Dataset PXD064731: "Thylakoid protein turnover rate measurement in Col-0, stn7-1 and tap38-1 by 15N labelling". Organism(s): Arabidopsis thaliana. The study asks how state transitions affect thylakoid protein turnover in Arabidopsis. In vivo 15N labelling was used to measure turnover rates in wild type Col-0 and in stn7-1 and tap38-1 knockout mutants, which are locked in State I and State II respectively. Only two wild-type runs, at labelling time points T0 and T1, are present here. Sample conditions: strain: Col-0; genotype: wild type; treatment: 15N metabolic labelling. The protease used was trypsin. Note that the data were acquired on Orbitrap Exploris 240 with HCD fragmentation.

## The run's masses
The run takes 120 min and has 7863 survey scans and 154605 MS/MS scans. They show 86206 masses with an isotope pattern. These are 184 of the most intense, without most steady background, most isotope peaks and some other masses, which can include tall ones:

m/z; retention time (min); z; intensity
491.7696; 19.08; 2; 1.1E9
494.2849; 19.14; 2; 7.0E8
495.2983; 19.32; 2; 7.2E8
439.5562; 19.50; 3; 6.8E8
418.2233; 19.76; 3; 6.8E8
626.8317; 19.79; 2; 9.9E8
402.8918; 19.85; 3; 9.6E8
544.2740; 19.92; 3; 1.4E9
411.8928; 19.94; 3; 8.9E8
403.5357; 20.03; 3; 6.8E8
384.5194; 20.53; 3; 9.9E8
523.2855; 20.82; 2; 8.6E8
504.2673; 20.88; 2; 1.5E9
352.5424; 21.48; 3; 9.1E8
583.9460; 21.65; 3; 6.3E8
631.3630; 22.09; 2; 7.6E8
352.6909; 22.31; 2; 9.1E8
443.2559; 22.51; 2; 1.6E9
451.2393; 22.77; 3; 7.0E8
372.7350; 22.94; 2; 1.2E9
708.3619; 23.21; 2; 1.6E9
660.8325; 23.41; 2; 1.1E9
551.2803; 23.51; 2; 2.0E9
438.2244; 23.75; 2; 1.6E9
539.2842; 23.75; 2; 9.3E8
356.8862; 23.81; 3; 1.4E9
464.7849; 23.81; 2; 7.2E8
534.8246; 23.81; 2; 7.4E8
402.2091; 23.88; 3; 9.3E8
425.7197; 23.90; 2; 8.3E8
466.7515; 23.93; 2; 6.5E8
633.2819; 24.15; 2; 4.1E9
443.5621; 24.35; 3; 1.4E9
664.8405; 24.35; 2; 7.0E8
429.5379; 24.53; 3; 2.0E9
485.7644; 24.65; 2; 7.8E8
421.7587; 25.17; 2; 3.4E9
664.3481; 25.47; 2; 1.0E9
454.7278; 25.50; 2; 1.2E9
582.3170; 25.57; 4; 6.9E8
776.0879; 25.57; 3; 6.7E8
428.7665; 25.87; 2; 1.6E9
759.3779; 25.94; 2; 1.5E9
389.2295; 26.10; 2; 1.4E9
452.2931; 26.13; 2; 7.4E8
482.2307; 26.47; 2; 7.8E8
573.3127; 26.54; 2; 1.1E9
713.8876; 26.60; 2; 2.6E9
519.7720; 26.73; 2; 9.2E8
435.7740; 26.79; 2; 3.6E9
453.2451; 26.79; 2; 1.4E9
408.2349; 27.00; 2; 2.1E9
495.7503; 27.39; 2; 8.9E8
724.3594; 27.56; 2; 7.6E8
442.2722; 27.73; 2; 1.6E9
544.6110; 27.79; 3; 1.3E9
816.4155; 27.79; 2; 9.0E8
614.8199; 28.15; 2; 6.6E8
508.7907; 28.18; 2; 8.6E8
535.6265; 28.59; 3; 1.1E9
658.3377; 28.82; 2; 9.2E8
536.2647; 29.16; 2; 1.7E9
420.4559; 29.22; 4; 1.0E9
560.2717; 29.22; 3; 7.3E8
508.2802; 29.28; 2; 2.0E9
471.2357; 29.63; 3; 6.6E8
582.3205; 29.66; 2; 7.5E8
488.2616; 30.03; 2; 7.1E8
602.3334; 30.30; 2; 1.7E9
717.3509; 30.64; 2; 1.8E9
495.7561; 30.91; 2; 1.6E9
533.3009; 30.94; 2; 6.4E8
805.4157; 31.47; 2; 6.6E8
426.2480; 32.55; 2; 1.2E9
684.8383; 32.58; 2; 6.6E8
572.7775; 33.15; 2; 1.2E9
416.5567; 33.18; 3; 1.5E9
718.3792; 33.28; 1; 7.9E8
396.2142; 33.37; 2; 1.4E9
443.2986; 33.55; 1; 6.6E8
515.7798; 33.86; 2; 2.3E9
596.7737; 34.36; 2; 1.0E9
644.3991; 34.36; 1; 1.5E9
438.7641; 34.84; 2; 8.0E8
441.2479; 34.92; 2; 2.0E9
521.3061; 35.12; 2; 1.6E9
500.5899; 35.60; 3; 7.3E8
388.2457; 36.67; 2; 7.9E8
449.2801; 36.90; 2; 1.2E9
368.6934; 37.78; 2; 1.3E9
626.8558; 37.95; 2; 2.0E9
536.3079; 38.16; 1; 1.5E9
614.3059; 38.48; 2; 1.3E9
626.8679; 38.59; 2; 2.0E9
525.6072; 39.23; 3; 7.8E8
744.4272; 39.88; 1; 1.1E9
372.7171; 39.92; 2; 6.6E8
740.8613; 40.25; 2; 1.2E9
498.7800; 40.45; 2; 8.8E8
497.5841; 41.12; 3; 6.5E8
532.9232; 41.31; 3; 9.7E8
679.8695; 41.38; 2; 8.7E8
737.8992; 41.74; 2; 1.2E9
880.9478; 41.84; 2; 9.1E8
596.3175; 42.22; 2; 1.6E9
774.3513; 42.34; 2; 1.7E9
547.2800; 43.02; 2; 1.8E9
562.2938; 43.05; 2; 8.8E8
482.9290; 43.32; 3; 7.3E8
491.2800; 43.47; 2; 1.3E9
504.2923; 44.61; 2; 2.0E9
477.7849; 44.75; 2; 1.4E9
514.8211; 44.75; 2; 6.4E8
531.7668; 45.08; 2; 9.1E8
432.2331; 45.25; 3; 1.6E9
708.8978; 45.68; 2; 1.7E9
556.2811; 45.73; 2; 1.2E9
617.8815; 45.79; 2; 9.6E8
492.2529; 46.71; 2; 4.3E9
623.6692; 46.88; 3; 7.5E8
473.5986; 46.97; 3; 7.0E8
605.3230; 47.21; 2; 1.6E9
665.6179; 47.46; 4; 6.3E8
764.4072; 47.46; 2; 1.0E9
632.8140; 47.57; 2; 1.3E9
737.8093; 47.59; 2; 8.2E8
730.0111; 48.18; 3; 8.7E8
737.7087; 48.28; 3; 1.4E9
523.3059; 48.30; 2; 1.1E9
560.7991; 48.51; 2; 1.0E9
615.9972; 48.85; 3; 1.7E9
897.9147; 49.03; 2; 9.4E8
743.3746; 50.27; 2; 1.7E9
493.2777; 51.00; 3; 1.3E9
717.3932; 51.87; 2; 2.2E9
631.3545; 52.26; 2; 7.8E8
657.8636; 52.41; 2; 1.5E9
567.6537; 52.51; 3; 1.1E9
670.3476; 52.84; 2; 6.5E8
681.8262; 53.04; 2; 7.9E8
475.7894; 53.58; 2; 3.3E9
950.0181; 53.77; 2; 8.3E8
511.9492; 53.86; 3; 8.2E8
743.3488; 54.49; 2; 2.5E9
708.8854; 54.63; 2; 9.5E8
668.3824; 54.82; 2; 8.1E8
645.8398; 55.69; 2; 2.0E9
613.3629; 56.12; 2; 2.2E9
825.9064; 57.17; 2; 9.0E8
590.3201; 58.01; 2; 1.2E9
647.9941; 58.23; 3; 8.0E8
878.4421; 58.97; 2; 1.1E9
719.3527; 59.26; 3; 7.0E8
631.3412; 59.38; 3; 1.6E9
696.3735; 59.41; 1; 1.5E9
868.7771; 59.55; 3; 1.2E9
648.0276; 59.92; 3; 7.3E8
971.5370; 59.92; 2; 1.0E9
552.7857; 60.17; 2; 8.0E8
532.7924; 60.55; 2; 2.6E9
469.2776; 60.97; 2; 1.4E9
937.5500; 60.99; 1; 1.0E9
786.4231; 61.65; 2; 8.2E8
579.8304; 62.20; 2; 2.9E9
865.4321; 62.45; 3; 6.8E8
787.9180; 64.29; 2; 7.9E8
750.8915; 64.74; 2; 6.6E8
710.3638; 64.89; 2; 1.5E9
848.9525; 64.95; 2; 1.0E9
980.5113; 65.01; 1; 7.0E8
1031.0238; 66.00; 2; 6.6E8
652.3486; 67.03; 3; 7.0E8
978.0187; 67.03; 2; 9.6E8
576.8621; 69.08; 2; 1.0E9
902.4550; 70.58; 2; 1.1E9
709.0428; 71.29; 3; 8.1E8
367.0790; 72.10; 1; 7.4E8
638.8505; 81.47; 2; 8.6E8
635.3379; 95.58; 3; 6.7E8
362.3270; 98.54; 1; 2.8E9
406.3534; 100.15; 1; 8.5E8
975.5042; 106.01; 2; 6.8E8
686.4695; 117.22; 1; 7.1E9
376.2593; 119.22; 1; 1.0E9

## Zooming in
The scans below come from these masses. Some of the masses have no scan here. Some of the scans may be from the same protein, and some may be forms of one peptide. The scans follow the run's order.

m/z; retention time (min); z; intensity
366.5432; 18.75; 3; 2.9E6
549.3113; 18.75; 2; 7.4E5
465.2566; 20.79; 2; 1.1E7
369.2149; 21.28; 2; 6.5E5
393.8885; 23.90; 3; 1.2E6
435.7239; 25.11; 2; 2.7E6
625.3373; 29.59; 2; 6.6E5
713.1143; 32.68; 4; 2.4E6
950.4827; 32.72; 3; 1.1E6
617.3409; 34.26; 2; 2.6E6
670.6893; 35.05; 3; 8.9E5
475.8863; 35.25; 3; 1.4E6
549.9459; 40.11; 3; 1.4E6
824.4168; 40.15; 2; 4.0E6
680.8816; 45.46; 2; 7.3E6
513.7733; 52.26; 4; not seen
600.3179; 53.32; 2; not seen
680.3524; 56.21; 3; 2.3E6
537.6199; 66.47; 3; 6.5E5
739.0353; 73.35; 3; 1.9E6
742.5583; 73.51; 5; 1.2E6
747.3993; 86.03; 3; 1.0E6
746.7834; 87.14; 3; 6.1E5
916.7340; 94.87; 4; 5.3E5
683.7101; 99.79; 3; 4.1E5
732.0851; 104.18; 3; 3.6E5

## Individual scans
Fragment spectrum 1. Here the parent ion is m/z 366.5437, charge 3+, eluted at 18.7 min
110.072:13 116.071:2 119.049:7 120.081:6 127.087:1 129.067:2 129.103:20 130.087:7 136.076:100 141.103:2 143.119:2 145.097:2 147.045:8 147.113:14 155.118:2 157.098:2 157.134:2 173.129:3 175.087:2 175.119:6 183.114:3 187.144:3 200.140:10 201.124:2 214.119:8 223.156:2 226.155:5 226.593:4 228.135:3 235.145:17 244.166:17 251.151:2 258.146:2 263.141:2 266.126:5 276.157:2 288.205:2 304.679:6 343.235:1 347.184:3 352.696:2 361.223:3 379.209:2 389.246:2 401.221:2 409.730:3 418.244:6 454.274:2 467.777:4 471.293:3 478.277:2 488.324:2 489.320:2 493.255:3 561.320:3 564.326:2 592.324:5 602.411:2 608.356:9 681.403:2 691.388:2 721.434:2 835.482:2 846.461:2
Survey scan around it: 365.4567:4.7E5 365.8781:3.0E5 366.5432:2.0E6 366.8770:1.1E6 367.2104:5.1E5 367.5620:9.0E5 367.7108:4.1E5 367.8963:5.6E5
Rank 1: YVNIHQVPK
Reliability: almost certain, 99%
Not ruled out: n/a
What each peak is:
ion	m/z
y1 +K	147.11
y2 +P	244.17
y3 +V	343.24
y4 +Q	471.29
y5 +H	608.36
y5++	304.68
y6 +I	721.43
y6++	361.22
y7 +N	835.48
y7++	418.24
y8++ +V	467.78
b2 +YV	263.14
y1-H2O	129.10
y1-NH3	130.09
y2-H2O	226.16
y4-NH3	454.27
y7-NH3++	409.73
a2	235.15
int(NI-CO)	200.14
int(VN)	214.12
int(IH-CO)	223.16
int(NI)	228.14
int(IH)	251.15
int(HQ)	266.13
int(IHQ)	379.21
int(IHQV)	478.28
int(NIHQ)	493.26
imm(H)	110.07
imm(Y)	136.08

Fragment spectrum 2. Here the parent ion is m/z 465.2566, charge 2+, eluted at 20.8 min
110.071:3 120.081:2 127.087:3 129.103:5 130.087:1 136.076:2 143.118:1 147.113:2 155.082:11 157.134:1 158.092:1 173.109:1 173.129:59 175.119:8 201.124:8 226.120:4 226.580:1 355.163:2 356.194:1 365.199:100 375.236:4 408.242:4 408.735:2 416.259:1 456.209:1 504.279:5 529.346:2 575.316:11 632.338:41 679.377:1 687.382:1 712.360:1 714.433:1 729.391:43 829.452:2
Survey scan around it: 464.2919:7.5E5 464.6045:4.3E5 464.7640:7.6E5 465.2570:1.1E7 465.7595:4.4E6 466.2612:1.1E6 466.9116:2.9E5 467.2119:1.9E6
Rank 1: SLPGAETVR
Reliability: almost certain, 99%
Not ruled out: n/a
What each peak is:
ion	m/z
y1 +R	175.12
y3 +TV	375.24
y4 +E	504.28
y5 +A	575.32
y6 +G	632.34
y7 +P	729.39
y7++	365.20
b2 +SL	201.12
y1-NH3	158.09
y7-NH3	712.36
y7-H2O++	356.19
a2	173.13
int(PG-CO)	127.09
int(PG)	155.08
int(PGA)	226.12
int(PGAE)	355.16
int(PGAET)	456.21

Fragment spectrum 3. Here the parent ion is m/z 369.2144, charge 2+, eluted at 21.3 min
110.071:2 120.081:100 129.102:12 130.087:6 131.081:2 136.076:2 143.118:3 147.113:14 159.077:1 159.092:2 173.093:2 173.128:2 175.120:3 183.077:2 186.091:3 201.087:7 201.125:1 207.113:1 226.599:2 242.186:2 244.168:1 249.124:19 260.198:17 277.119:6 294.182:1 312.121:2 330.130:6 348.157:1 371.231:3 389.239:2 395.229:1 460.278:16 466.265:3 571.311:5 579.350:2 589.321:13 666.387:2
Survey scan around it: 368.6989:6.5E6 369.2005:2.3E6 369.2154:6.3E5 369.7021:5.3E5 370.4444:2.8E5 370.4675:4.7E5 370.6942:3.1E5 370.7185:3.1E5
Rank 1: ASIATFK
Reliability: highly likely, 95%
Not ruled out: n/a
What each peak is:
ion	m/z
y1 +K	147.11
y2 +F	294.18
y3 +T	395.23
y4 +A	466.27
y5 +I	579.35
y6 +S	666.39
b2 +AS	159.08
y1-H2O	129.10
y1-NH3	130.09
a2	131.08
a3	244.17
int(AT)	173.09
int(SI-CO)	173.13
int(SI)	201.13
int(TF)	249.12
imm(F)	120.08

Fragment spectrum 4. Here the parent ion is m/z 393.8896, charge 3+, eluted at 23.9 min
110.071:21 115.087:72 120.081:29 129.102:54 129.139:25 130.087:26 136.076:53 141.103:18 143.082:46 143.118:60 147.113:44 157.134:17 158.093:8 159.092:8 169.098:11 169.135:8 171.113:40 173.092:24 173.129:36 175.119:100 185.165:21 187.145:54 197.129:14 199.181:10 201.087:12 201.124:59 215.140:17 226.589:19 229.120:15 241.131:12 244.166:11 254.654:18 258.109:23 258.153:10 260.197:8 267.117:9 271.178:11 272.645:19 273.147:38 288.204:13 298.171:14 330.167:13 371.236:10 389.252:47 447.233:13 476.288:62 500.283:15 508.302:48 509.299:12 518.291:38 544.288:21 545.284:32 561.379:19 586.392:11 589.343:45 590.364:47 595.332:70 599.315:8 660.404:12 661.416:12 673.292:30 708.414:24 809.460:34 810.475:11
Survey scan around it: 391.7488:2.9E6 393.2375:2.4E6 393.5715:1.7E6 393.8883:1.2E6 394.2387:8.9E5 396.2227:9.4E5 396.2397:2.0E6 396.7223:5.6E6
Rank 1: AADLTISPVHR
Reliability: almost certain, 99%
Not ruled out: n/a
What each peak is:
ion	m/z
y1 +R	175.12
y4 +PVH	508.30
y4++	254.65
y5 +S	595.33
y5++	298.17
y6 +I	708.41
y7 +T	809.46
b2 +AA	143.08
b3 +D	258.11
y1-NH3	158.09
a2	115.09
int(DLT)	330.17
imm(H)	110.07

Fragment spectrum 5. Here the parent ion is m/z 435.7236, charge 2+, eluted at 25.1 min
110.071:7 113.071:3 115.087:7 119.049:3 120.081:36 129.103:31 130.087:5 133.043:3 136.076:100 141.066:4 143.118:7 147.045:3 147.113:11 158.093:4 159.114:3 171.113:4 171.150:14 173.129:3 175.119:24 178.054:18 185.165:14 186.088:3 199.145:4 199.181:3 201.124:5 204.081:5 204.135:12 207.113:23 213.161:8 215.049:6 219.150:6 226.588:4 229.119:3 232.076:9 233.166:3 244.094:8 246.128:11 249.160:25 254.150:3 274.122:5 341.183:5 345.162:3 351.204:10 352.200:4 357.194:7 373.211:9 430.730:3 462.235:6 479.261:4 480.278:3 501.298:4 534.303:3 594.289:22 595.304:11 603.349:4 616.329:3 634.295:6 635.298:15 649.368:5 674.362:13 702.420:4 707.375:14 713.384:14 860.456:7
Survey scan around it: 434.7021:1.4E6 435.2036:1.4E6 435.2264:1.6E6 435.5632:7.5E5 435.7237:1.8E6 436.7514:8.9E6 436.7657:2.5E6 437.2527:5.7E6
Rank 1: YLDQFGK
Reliability: almost certain, 99%
Not ruled out: n/a
What each peak is:
ion	m/z
y1 +K	147.11
y2 +G	204.14
y3 +F	351.20
y4 +Q	479.26
y5 +D	594.29
y6 +L	707.38
y1-H2O	129.10
y1-NH3	130.09
y4-NH3	462.24
a2	249.16
imm(F)	120.08
imm(Y)	136.08
Apparently also in the isolation window: AC[Carbamidomethyl]IVFPDKPEK (3+), giving b2 232.08, b3 345.16, y3 373.21, y5 616.33, y6 713.38, y7 860.46

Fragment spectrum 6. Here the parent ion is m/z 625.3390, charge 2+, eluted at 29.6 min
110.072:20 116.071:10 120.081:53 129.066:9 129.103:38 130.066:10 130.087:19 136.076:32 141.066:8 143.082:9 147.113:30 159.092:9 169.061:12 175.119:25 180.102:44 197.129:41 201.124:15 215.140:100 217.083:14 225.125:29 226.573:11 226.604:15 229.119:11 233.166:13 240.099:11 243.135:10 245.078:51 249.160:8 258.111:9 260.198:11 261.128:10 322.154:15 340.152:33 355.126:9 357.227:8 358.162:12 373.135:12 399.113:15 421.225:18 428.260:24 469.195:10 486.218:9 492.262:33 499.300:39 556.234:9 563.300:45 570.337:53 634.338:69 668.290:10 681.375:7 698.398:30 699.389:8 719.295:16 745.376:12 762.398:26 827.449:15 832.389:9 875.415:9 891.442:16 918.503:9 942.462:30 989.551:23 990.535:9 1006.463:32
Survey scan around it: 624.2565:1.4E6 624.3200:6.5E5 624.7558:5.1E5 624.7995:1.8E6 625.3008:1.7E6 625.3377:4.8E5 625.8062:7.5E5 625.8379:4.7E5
Rank 1: IM[Oxidation]AQC[Carbamidomethyl]SAVLLK
Reliability: highly likely, 90%
Not ruled out: n/a
What each peak is:
ion	m/z
y1 +K	147.11
y2 +L	260.20
y8	918.50
y9 +A	989.55
b2 +IM[Oxidation]	261.13
y1-H2O	129.10
y1-NH3	130.09
b2-CH4SO	197.13
Apparently also in the isolation window: ELDEQAAAVM[Oxidation]R (2+), giving y1 175.12, b2 243.14, y2 322.15, b3 358.16, y3 421.23, y4 492.26, y5 563.30, y6 634.34, y7 762.40, y8 891.44, y9 1006.46

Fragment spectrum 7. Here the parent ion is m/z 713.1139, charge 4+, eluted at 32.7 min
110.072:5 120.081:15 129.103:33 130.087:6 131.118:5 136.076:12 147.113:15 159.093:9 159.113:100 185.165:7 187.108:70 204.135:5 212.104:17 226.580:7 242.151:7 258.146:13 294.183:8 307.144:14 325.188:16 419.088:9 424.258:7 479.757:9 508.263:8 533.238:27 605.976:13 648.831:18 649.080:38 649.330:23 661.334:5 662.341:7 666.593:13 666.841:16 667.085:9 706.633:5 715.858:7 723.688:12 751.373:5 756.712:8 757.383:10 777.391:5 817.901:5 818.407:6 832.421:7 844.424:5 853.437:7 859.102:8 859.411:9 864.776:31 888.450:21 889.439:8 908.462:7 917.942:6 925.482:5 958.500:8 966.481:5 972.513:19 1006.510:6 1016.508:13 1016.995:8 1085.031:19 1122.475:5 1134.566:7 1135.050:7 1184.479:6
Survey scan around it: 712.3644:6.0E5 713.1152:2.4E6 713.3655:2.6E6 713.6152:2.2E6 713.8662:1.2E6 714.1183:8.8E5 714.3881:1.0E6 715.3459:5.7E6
Rank 1: SVAPNLVHTDEREPAAFGPSLKPEC[Carbamidomethyl]K
Reliability: almost certain, 99%
Not ruled out: n/a
What each peak is:
ion	m/z
y1 +K	147.11
y2 +C[Carbamidomethyl]	307.14
y4 +PE	533.24
y5 +K	661.33
y8 +PSL	958.50
y8++	479.76
y9++ +G	508.26
y16++	908.46
y16+++	605.98
y18++ +TD	1016.51
y19++ +H	1085.03
y19+++	723.69
y20++ +V	1134.57
y20+++	756.71
y22+++ +NL	832.42
y23+++ +P	864.78
y23++++	648.83
y24+++ +A	888.45
y24++++	666.59
b2 +SV	187.11
b3 +A	258.15
b16++	844.42
b17++ +F	917.94
y1-H2O	129.10
y1-NH3	130.09
y6-NH3	757.38
b13-H2O++	715.86
a2	159.11
int(PN)	212.10
int(PNL)	325.19
int(PNLV)	424.26
imm(H)	110.07
imm(F)	120.08
y23++++ isotope	649.08
y23++++ 2nd isotope	649.33
y24++++ isotope	666.84
y24++++ 2nd isotope	667.09

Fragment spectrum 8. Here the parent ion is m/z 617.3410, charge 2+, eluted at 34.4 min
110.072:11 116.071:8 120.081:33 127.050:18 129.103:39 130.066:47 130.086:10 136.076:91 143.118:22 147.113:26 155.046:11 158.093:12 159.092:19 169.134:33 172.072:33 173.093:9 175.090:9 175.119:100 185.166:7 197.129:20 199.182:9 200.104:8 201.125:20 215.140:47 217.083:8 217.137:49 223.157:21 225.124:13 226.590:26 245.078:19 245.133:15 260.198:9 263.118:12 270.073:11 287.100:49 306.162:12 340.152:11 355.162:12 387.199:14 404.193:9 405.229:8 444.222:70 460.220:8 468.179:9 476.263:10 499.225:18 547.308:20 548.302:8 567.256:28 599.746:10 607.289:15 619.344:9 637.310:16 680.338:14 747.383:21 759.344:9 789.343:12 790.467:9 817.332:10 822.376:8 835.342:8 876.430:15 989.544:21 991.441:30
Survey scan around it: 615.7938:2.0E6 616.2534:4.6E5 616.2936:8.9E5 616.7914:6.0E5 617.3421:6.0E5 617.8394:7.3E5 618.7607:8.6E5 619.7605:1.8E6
Against scan 6, this peptide measures about 16.00 Da lighter. The peaks in common include scan 6's y1, y2 and y9. Moved by the same mass: scan 6's b2 to 245.13.
Rank 1: IMAQC[Carbamidomethyl]SAVLLK
Reliability: highly likely, 90%
Not ruled out: n/a
What each peak is:
ion	m/z
y1 +K	147.11
y2 +L	260.20
y9	989.54
b2 +IM	245.13
b4 +AQ	444.22
y1-H2O	129.10
y1-NH3	130.09
a2	217.14

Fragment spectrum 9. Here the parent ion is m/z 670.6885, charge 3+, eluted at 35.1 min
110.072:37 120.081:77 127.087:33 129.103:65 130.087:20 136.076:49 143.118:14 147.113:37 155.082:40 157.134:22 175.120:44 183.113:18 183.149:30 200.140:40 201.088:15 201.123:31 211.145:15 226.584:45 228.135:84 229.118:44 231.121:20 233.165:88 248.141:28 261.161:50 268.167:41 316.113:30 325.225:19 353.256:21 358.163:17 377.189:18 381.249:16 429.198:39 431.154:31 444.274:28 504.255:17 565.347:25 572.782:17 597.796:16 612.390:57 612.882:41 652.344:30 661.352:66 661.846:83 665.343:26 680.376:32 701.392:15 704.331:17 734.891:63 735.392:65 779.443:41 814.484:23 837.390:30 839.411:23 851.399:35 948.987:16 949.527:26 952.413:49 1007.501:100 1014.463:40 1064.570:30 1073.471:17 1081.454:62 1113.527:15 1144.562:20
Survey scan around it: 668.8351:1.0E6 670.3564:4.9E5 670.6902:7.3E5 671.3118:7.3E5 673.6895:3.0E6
Rank 1: LDEAIPVKHPAGIYEAMR
Reliability: almost certain, 99%
Not ruled out: n/a
What each peak is:
ion	m/z
y1 +R	175.12
y7	839.41
y9 +PA	1007.50
y9++	504.26
y10 +H	1144.56
y10++	572.78
y13++ +PVK	734.89
y17++	948.99
b2 +LD	229.12
b3 +E	358.16
b4 +A	429.20
a2	201.12
int(DEA)	316.11
int(PVK)	325.23
int(AIPV)	381.25
imm(H)	110.07
imm(Y)	136.08
y13++ isotope	735.39

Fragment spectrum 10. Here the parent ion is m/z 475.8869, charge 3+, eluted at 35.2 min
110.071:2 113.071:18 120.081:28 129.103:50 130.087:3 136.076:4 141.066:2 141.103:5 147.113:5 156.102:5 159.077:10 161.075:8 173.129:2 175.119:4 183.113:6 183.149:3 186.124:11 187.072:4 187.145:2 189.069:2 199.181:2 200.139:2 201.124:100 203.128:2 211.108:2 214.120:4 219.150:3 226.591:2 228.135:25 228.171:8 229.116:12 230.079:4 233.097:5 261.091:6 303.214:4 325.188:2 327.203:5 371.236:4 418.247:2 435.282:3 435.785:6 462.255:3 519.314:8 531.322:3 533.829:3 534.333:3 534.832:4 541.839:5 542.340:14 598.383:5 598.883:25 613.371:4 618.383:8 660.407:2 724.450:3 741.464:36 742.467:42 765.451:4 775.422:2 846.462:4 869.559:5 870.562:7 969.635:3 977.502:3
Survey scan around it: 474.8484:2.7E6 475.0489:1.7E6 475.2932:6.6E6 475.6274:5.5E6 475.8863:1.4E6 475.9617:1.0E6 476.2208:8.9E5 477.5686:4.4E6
Rank 1: GMMEMAEELKEK
Reliability: highly likely, 90%
Not ruled out: n/a
What each peak is:
ion	m/z
y1 +K	147.11
y6	775.42
y7 +A	846.46
y8 +M	977.50
b2 +GM	189.07
y1-H2O	129.10
y1-NH3	130.09
a2	161.08

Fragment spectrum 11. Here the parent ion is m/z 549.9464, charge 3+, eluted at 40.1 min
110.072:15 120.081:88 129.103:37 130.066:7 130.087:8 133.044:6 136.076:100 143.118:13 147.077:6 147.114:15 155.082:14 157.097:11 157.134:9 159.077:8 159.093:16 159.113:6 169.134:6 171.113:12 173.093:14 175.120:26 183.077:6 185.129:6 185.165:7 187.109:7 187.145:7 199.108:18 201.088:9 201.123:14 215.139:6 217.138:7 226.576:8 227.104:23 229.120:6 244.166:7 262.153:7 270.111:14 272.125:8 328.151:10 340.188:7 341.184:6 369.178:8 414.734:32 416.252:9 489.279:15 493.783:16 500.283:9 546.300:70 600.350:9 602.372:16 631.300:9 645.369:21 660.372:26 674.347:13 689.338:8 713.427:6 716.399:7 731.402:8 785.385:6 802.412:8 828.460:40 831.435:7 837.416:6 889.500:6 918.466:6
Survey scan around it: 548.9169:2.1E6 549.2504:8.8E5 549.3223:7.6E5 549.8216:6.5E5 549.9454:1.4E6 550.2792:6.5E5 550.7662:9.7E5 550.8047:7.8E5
Rank 1: ATETIDVSDAVGSNIR
Reliability: almost certain, 99%
Not ruled out: n/a
What each peak is:
ion	m/z
y1 +R	175.12
y4 +SNI	489.28
y5 +G	546.30
y6 +V	645.37
y7 +A	716.40
y8 +D	831.44
y9 +S	918.47
b2 +AT	173.09
b6	631.30
b2-H2O	155.08

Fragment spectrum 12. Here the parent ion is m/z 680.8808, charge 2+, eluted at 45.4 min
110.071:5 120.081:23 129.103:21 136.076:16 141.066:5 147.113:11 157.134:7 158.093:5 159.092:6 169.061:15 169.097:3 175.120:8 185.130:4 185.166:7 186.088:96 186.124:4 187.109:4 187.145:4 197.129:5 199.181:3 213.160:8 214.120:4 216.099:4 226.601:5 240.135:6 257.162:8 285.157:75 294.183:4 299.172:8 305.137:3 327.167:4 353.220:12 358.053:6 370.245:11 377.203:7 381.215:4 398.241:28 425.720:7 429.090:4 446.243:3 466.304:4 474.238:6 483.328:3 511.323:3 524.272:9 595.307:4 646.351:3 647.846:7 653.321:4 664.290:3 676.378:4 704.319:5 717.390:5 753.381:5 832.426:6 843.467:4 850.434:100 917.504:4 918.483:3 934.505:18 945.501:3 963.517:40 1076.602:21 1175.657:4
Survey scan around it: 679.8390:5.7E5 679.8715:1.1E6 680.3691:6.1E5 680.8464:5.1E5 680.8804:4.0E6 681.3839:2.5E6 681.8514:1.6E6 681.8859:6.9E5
Rank 1: ANVILPASAFTEK
Reliability: almost certain, 99%
Not ruled out: n/a
What each peak is:
ion	m/z
y1 +K	147.11
y3 +TE	377.20
y4 +F	524.27
y5 +A	595.31
y7 +AS	753.38
y8 +P	850.43
y8++	425.72
y9 +L	963.52
y10 +I	1076.60
b2 +AN	186.09
b3 +V	285.16
b4 +I	398.24
b5 +L	511.32
y1-H2O	129.10
y8-H2O	832.43
y9-H2O	945.50
b2-NH3	169.06
b4-NH3	381.22
a2	158.09
a3	257.16
a4	370.25
a5	483.33
int(PA)	169.10
int(VI-CO)	185.17
int(NV-CO)	186.12
int(VI)	213.16
int(NV)	214.12
int(PASA)	327.17
int(PASAF)	474.24
imm(F)	120.08

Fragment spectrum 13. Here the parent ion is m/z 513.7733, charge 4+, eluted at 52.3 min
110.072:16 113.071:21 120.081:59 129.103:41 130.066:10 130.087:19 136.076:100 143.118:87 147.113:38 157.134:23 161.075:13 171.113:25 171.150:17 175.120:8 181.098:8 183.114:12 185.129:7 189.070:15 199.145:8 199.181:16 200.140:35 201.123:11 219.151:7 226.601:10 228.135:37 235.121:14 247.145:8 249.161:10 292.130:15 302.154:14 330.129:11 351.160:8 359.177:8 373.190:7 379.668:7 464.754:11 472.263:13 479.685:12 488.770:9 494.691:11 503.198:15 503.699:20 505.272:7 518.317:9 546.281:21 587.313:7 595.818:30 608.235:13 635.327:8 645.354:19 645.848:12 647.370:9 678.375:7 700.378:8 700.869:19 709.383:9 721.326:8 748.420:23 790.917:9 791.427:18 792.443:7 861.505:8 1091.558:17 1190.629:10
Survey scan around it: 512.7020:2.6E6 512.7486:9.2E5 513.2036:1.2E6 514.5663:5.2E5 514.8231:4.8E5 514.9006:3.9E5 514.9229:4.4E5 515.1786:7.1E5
Rank 1: AVGMLYQVVDDITEDKKK
Reliability: almost certain, 99%
Not ruled out: n/a
What each peak is:
ion	m/z
y1 +K	147.11
y5	647.37
y6 +T	748.42
y7 +I	861.51
y8++ +D	488.77
y9 +D	1091.56
y9++	546.28
y10 +V	1190.63
y10++	595.82
y11++ +V	645.35
y12++ +Q	709.38
y13++ +Y	790.92
b2 +AV	171.11
b3 +G	228.14
b4 +M	359.18
b5 +L	472.26
b6 +Y	635.33
y1-H2O	129.10
y1-NH3	130.09
y10-NH3++	587.31
y12-H2O++	700.38
y12-NH3++	700.87
a2	143.12
a3	200.14
int(GM-CO)	161.08
int(VV-CO)	171.15
int(GM)	189.07
int(VV)	199.15
int(YQ)	292.13
int(GML)	302.15
int(VDD)	330.13
imm(Y)	136.08

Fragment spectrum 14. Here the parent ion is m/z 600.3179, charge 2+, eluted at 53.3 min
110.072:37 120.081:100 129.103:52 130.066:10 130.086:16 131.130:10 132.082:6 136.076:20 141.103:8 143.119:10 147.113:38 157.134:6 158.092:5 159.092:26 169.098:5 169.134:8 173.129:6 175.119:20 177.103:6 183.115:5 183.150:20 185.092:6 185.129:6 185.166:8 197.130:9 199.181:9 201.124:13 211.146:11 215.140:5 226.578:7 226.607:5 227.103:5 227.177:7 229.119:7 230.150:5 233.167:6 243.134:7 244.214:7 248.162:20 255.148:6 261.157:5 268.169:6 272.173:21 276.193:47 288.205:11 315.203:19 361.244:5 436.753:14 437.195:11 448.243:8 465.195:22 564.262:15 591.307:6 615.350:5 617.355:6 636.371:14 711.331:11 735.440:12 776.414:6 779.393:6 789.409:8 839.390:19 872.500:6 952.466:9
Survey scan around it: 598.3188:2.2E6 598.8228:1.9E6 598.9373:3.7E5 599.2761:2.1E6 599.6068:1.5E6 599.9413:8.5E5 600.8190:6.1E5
Rank 1: C[Pyro-carbamidomethyl]ALHVFQLTK
Reliability: more likely than not, 70%
Not ruled out: n/a
What each peak is:
ion	m/z
y1 +K	147.11
y2 +T	248.16
y3 +L	361.24
y5 +FQ	636.37
y6 +V	735.44
y7 +H	872.50
y7++	436.75
b4	465.20
b5 +V	564.26
b6 +F	711.33
b7 +Q	839.39
b8 +L	952.47
y1-H2O	129.10
y1-NH3	130.09
y2-H2O	230.15
a4	437.20
parent-H2O++	591.31
int(AL-CO)	157.13
int(AL)	185.13
int(LT-H2O)	197.13
int(LT)	215.14
imm(H)	110.07
imm(F)	120.08

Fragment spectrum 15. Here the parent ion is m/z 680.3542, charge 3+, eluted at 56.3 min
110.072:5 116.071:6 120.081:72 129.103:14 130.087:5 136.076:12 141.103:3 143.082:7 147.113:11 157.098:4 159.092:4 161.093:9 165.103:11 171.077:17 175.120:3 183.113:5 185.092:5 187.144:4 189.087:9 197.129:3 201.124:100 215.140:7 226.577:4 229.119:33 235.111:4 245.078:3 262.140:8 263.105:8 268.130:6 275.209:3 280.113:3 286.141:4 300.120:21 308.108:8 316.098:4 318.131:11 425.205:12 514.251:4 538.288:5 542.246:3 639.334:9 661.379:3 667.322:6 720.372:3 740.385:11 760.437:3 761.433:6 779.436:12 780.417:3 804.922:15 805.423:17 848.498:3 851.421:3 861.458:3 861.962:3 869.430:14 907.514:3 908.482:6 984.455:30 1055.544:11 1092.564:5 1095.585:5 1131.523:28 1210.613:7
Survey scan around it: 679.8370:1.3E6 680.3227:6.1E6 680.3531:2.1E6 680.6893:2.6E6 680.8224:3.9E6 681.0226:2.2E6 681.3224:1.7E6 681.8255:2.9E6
Rank 1: STELPSTLDSTFVEAWKK
Reliability: almost certain, 99%
Not ruled out: n/a
What each peak is:
ion	m/z
y1 +K	147.11
y2 +K	275.21
y6	760.44
y7 +F	907.51
y9 +ST	1095.59
y10 +D	1210.61
y14++	804.92
y15++ +L	861.46
b2 +ST	189.09
b3 +E	318.13
y1-H2O	129.10
y1-NH3	130.09
b2-H2O	171.08
b3-H2O	300.12
a2	161.09
int(PST-H2O)	268.13
int(PST)	286.14
int(PSTLD)	514.25
imm(F)	120.08
imm(W)	159.09
y14++ isotope	805.42
y15++ isotope	861.96

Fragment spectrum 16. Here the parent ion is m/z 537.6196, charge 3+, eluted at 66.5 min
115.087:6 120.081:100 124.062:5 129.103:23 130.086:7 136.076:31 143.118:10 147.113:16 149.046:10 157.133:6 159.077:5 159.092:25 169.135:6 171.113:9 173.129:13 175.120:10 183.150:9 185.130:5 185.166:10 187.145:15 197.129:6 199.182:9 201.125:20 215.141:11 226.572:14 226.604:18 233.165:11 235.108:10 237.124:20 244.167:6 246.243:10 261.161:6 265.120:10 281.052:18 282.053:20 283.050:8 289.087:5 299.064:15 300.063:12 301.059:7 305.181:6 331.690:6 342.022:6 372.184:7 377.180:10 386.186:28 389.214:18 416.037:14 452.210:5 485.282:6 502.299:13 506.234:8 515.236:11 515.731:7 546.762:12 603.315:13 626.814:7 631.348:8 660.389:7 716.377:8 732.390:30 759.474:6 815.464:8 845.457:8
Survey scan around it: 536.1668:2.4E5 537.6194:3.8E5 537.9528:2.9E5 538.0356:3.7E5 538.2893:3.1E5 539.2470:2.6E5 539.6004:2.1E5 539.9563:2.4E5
Rank 1: TYWTTLITEINQK
Reliability: almost certain, 99%
Not ruled out: n/a
What each peak is:
ion	m/z
y1 +K	147.11
y3 +NQ	389.21
y4 +I	502.30
y5 +E	631.35
y6 +T	732.39
b2 +TY	265.12
y1-H2O	129.10
y1-NH3	130.09
y3-NH3	372.18
a2	237.12
imm(Y)	136.08
imm(W)	159.09

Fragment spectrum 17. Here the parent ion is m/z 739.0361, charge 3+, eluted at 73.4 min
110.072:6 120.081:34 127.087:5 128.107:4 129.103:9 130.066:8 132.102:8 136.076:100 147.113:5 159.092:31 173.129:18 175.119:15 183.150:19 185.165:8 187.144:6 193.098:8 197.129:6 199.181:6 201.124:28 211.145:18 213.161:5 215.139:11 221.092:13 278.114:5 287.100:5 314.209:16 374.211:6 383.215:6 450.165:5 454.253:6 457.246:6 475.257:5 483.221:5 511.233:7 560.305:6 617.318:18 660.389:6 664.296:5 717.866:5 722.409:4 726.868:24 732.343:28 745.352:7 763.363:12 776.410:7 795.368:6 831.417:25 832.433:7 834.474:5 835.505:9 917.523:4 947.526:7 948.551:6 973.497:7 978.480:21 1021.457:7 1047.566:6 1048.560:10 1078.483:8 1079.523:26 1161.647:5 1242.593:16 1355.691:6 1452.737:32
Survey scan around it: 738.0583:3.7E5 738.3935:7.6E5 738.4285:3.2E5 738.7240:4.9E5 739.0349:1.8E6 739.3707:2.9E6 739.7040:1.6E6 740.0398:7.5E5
Rank 1: YGGGDTLVPLYTFVDYAAHR
Reliability: almost certain, 99%
Not ruled out: n/a
What each peak is:
ion	m/z
y1 +R	175.12
y3 +AH	383.22
y4 +A	454.25
y5 +Y	617.32
y6 +D	732.34
y7 +V	831.42
y8 +F	978.48
y9 +T	1079.52
y10 +Y	1242.59
y11 +L	1355.69
y12 +P	1452.74
y12++	726.87
y13++ +V	776.41
b2 +YG	221.09
b3 +G	278.11
b5 +GD	450.17
b7 +TL	664.30
b8 +V	763.36
b10 +PL	973.50
y12-H2O++	717.87
b8-H2O	745.35
a2	193.10
int(PL-CO)	183.15
int(LV-CO)	185.17
int(TL-CO)	187.14
int(VP)	197.13
int(PL)	211.15
int(LV)	213.16
int(TL)	215.14
int(GGGD)	287.10
int(TLV)	314.21
int(PLY)	374.21
int(PLYT)	475.26
imm(H)	110.07
imm(F)	120.08
imm(Y)	136.08

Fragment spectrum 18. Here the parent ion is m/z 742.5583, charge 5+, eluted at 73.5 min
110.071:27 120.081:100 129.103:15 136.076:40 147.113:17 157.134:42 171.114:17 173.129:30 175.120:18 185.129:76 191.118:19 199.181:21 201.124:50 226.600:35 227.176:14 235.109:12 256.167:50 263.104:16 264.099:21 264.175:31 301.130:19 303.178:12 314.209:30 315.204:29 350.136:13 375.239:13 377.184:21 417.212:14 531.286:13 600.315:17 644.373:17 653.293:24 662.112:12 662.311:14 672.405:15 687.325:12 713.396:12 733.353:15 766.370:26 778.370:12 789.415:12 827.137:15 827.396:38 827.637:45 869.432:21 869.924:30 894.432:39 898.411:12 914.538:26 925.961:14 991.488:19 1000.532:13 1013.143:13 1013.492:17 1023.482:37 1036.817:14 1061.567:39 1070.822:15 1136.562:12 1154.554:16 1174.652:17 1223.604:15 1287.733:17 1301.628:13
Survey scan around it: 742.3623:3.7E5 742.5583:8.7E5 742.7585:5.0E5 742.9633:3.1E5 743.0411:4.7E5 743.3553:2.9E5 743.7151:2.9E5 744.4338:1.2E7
Rank 1: LAAFPTAC[Carbamidomethyl]ALEMVHAASLIHDDLPC[Carbamidomethyl]MDDDPVRR at M+1
Reliability: about even, 60%
Not ruled out: n/a
What each peak is:
ion	m/z
y1 +R	175.12
y4++ +PVR	264.18
y11++	687.33
y20+++	778.37
b2 +LA	185.13
b3 +A	256.17
a2	157.13
int(SLI)	314.21
int(AFPT)	417.21
imm(H)	110.07
imm(F)	120.08

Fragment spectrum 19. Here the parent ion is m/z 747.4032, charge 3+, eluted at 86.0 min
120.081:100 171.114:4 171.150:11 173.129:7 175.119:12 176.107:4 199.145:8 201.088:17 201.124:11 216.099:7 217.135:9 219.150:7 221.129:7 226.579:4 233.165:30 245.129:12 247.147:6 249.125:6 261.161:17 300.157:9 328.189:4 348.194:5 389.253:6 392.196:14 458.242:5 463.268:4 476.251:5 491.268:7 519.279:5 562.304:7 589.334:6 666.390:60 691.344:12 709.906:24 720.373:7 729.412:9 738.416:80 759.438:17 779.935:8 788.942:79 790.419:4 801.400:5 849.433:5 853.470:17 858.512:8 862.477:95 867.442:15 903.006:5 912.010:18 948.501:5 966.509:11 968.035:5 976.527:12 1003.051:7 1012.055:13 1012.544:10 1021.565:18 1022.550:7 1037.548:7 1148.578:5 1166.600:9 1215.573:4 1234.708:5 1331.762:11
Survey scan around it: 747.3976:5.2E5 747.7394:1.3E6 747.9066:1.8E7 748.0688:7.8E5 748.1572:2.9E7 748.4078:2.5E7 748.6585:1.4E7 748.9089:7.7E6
Rank 1: VVIDVLSSIVSALHDDSSEVR
Reliability: about even, 60%
Not ruled out: n/a
What each peak is:
ion	m/z
y1 +R	175.12
y11	1215.57
y15++	801.40
b2 +VV	199.15
y16-NH3++	849.43
a2	171.15

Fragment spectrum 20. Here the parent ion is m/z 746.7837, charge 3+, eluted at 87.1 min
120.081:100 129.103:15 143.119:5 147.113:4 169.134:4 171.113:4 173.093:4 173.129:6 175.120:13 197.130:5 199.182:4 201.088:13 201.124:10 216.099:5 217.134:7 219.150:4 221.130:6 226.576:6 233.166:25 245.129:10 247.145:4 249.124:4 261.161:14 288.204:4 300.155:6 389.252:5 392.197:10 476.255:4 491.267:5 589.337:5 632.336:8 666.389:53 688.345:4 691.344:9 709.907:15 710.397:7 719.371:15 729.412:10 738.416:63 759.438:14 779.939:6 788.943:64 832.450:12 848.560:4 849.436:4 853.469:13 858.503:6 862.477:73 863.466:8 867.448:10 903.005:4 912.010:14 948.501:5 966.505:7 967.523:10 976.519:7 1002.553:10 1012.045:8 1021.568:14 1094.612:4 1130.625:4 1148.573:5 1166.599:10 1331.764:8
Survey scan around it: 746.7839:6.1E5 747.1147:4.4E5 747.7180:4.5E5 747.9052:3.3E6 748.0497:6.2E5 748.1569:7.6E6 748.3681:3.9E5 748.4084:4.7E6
Rank 1: SLKPLLPVFLQGLISGSAELR
Reliability: highly likely, 90%
Not ruled out: n/a
What each peak is:
ion	m/z
y1 +R	175.12
y2 +L	288.20
y6	632.34
y7 +S	719.37
y8 +I	832.45
y10 +GL	1002.55
y11 +Q	1130.63
b2 +SL	201.12
b8	848.56
a2	173.13
int(GSA)	216.10
imm(F)	120.08

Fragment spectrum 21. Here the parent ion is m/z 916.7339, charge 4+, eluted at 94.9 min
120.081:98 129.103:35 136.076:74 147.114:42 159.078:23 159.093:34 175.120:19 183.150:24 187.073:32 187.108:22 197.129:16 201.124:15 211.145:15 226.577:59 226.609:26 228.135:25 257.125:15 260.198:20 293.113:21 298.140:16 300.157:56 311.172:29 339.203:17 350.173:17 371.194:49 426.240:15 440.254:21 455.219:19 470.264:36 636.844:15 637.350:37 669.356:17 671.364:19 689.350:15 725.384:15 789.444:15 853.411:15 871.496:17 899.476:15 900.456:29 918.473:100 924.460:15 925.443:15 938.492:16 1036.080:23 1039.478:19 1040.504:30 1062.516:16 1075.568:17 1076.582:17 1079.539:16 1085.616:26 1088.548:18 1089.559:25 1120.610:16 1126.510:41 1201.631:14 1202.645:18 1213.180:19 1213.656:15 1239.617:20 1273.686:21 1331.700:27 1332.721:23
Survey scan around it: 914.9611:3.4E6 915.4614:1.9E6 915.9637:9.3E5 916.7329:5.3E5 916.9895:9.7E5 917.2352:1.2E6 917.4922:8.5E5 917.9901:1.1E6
Rank 1: DALAVVGDIIHQVKPDEIVGVAGQLSDAESMM[Oxidation]VLK
Reliability: about even, 45%
Not ruled out: DALAVVGDIIHQVKPDEIVGVAGQLSDAESM[Oxidation]MVLK (about even, 45%)
What each peak is (top candidate):
ion	m/z
y1 +K	147.11
y2 +L	260.20
y5 +MM[Oxidation]V	637.35
y7 +ES	853.41
y8 +A	924.46
y9 +D	1039.48
y10 +S	1126.51
y11 +L	1239.62
b2 +DA	187.07
b3 +L	300.16
b4 +A	371.19
b5 +V	470.26
b22++	1120.61
b24++ +GQ	1213.18
y1-H2O	129.10
y10-CH4SO	1062.52
b21-NH3++	1076.58
a2	159.08
int(GVA)	228.14
int(AGQ)	257.13
int(VKPD)	440.25
int(PDEI)	455.22

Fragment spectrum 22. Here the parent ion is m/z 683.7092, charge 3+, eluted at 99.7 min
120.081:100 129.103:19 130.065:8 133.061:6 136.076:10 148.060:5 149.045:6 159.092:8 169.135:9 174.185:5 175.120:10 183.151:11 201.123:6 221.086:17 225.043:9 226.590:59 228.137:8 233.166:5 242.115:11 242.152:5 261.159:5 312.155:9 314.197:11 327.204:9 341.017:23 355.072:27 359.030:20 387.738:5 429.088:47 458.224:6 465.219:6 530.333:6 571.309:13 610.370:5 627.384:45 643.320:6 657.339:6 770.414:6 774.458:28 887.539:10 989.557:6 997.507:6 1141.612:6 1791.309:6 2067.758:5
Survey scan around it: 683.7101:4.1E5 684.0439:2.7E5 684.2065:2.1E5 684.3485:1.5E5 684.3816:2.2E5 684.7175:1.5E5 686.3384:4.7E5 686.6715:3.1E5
Rank 1: SGPLPVDTFTFIFPILER
Reliability: highly likely, 90%
Not ruled out: n/a
What each peak is:
ion	m/z
y1 +R	175.12
y4 +ILE	530.33
y5 +P	627.38
y5++	314.20
y6 +F	774.46
y7 +I	887.54
b3 +SGP	242.12
b10-H2O	997.51
int(PVD)	312.16
imm(F)	120.08

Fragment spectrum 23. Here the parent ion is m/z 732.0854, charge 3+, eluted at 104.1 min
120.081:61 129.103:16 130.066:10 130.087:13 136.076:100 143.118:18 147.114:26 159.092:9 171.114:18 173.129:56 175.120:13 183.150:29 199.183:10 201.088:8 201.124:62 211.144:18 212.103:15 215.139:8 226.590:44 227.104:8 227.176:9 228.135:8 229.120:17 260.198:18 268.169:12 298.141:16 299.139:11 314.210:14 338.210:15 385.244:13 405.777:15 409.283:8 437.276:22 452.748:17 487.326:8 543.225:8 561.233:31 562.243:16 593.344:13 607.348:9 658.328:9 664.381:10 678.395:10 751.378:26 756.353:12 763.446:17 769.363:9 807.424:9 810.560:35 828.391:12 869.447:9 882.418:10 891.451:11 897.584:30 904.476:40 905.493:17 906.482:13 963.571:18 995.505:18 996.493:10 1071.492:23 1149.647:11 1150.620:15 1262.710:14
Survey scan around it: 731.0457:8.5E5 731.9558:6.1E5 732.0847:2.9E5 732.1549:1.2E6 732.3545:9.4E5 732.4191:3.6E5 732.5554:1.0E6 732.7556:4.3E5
Rank 1: NPDTISQISDLLSPLIQLVK
Reliability: highly likely, 90%
Not ruled out: n/a
What each peak is:
ion	m/z
y1 +K	147.11
y4 +QLV	487.33
y7 +PLI	810.56
y7++	405.78
y8 +S	897.58
b2 +NP	212.10
b7	756.35
b8 +I	869.45
b10 +SD	1071.49
y1-H2O	129.10
y1-NH3	130.09
a3	299.14

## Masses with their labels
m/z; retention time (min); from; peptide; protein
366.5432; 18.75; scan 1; YVNIHQVPK; RPL5
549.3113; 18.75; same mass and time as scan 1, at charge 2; YVNIHQVPK; RPL5
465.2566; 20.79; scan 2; SLPGAETVR; Uncharacterized protein (A0A178VR20)
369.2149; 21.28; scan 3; ASIATFK; RPL5
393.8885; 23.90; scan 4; AADLTISPVHR; LIG1
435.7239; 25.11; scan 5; YLDQFGK; LSH7 (or a close relative)
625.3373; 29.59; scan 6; IM[Oxidation]AQC[Carbamidomethyl]SAVLLK; EMB1467
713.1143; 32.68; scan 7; SVAPNLVHTDEREPAAFGPSLKPEC[Carbamidomethyl]K; EMB1467
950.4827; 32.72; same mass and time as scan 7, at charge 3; SVAPNLVHTDEREPAAFGPSLKPEC[Carbamidomethyl]K; EMB1467
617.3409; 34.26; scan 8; IMAQC[Carbamidomethyl]SAVLLK; EMB1467
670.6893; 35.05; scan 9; LDEAIPVKHPAGIYEAMR; GGR
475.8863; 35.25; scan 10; GMMEMAEELKEK; GGR
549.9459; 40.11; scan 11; ATETIDVSDAVGSNIR; EMB1467
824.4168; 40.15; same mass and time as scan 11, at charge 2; ATETIDVSDAVGSNIR; EMB1467
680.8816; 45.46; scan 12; ANVILPASAFTEK; EMB1467
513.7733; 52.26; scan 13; AVGMLYQVVDDITEDKKK; GGR
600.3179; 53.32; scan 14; C[Pyro-carbamidomethyl]ALHVFQLTK (uncertain); ILA, if the peptide is right
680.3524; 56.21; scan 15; STELPSTLDSTFVEAWKK; At5g47030
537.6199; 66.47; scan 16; TYWTTLITEINQK; GGR
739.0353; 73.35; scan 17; YGGGDTLVPLYTFVDYAAHR; GGR
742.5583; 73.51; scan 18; LAAFPTAC[Carbamidomethyl]ALEMVHAASLIHDDLPC[Carbamidomethyl]MDDDPVRR at M+1 (uncertain); GGR, if the peptide is right
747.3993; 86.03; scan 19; VVIDVLSSIVSALHDDSSEVR (uncertain); ILA, if the peptide is right
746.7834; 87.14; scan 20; SLKPLLPVFLQGLISGSAELR; ILA
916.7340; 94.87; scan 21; DALAVVGDIIHQVKPDEIVGVAGQLSDAESMM[Oxidation]VLK (site uncertain); EMB1467
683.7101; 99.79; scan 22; SGPLPVDTFTFIFPILER; a variant or close relative of ILA
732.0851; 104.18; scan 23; NPDTISQISDLLSPLIQLVK; ILA

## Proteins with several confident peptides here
- Scans 1 and 3: 2 peptides of Large ribosomal subunit protein uL5c (RPL5, O04603). These scans cover residues 77-85 and 127-133 of its 262 residues.
- Scans 6, 7, 8, 11, 12 and 21: 5 peptides of NADH dehydrogenase [ubiquinone] iron-sulfur protein 1, mitochondrial (EMB1467, Q9FGI6). These scans cover residues 289-304, 363-397, 614-626, 682-707 and 734-744 of its 748 residues.
- Scans 9, 10, 13, 16 and 17: 5 peptides of Heterodimeric geranylgeranyl pyrophosphate synthase small subunit, chloroplastic (GGR, Q39108). These scans cover residues 49-79, 252-269, 278-289 and 301-320 of its 326 residues. Scan 18 may belong here too.
- Scans 20, 22 and 23: 3 peptides of Protein ILITYHIA (ILA, F4I893) or of its close relatives. Scans 14 and 19 may belong here too.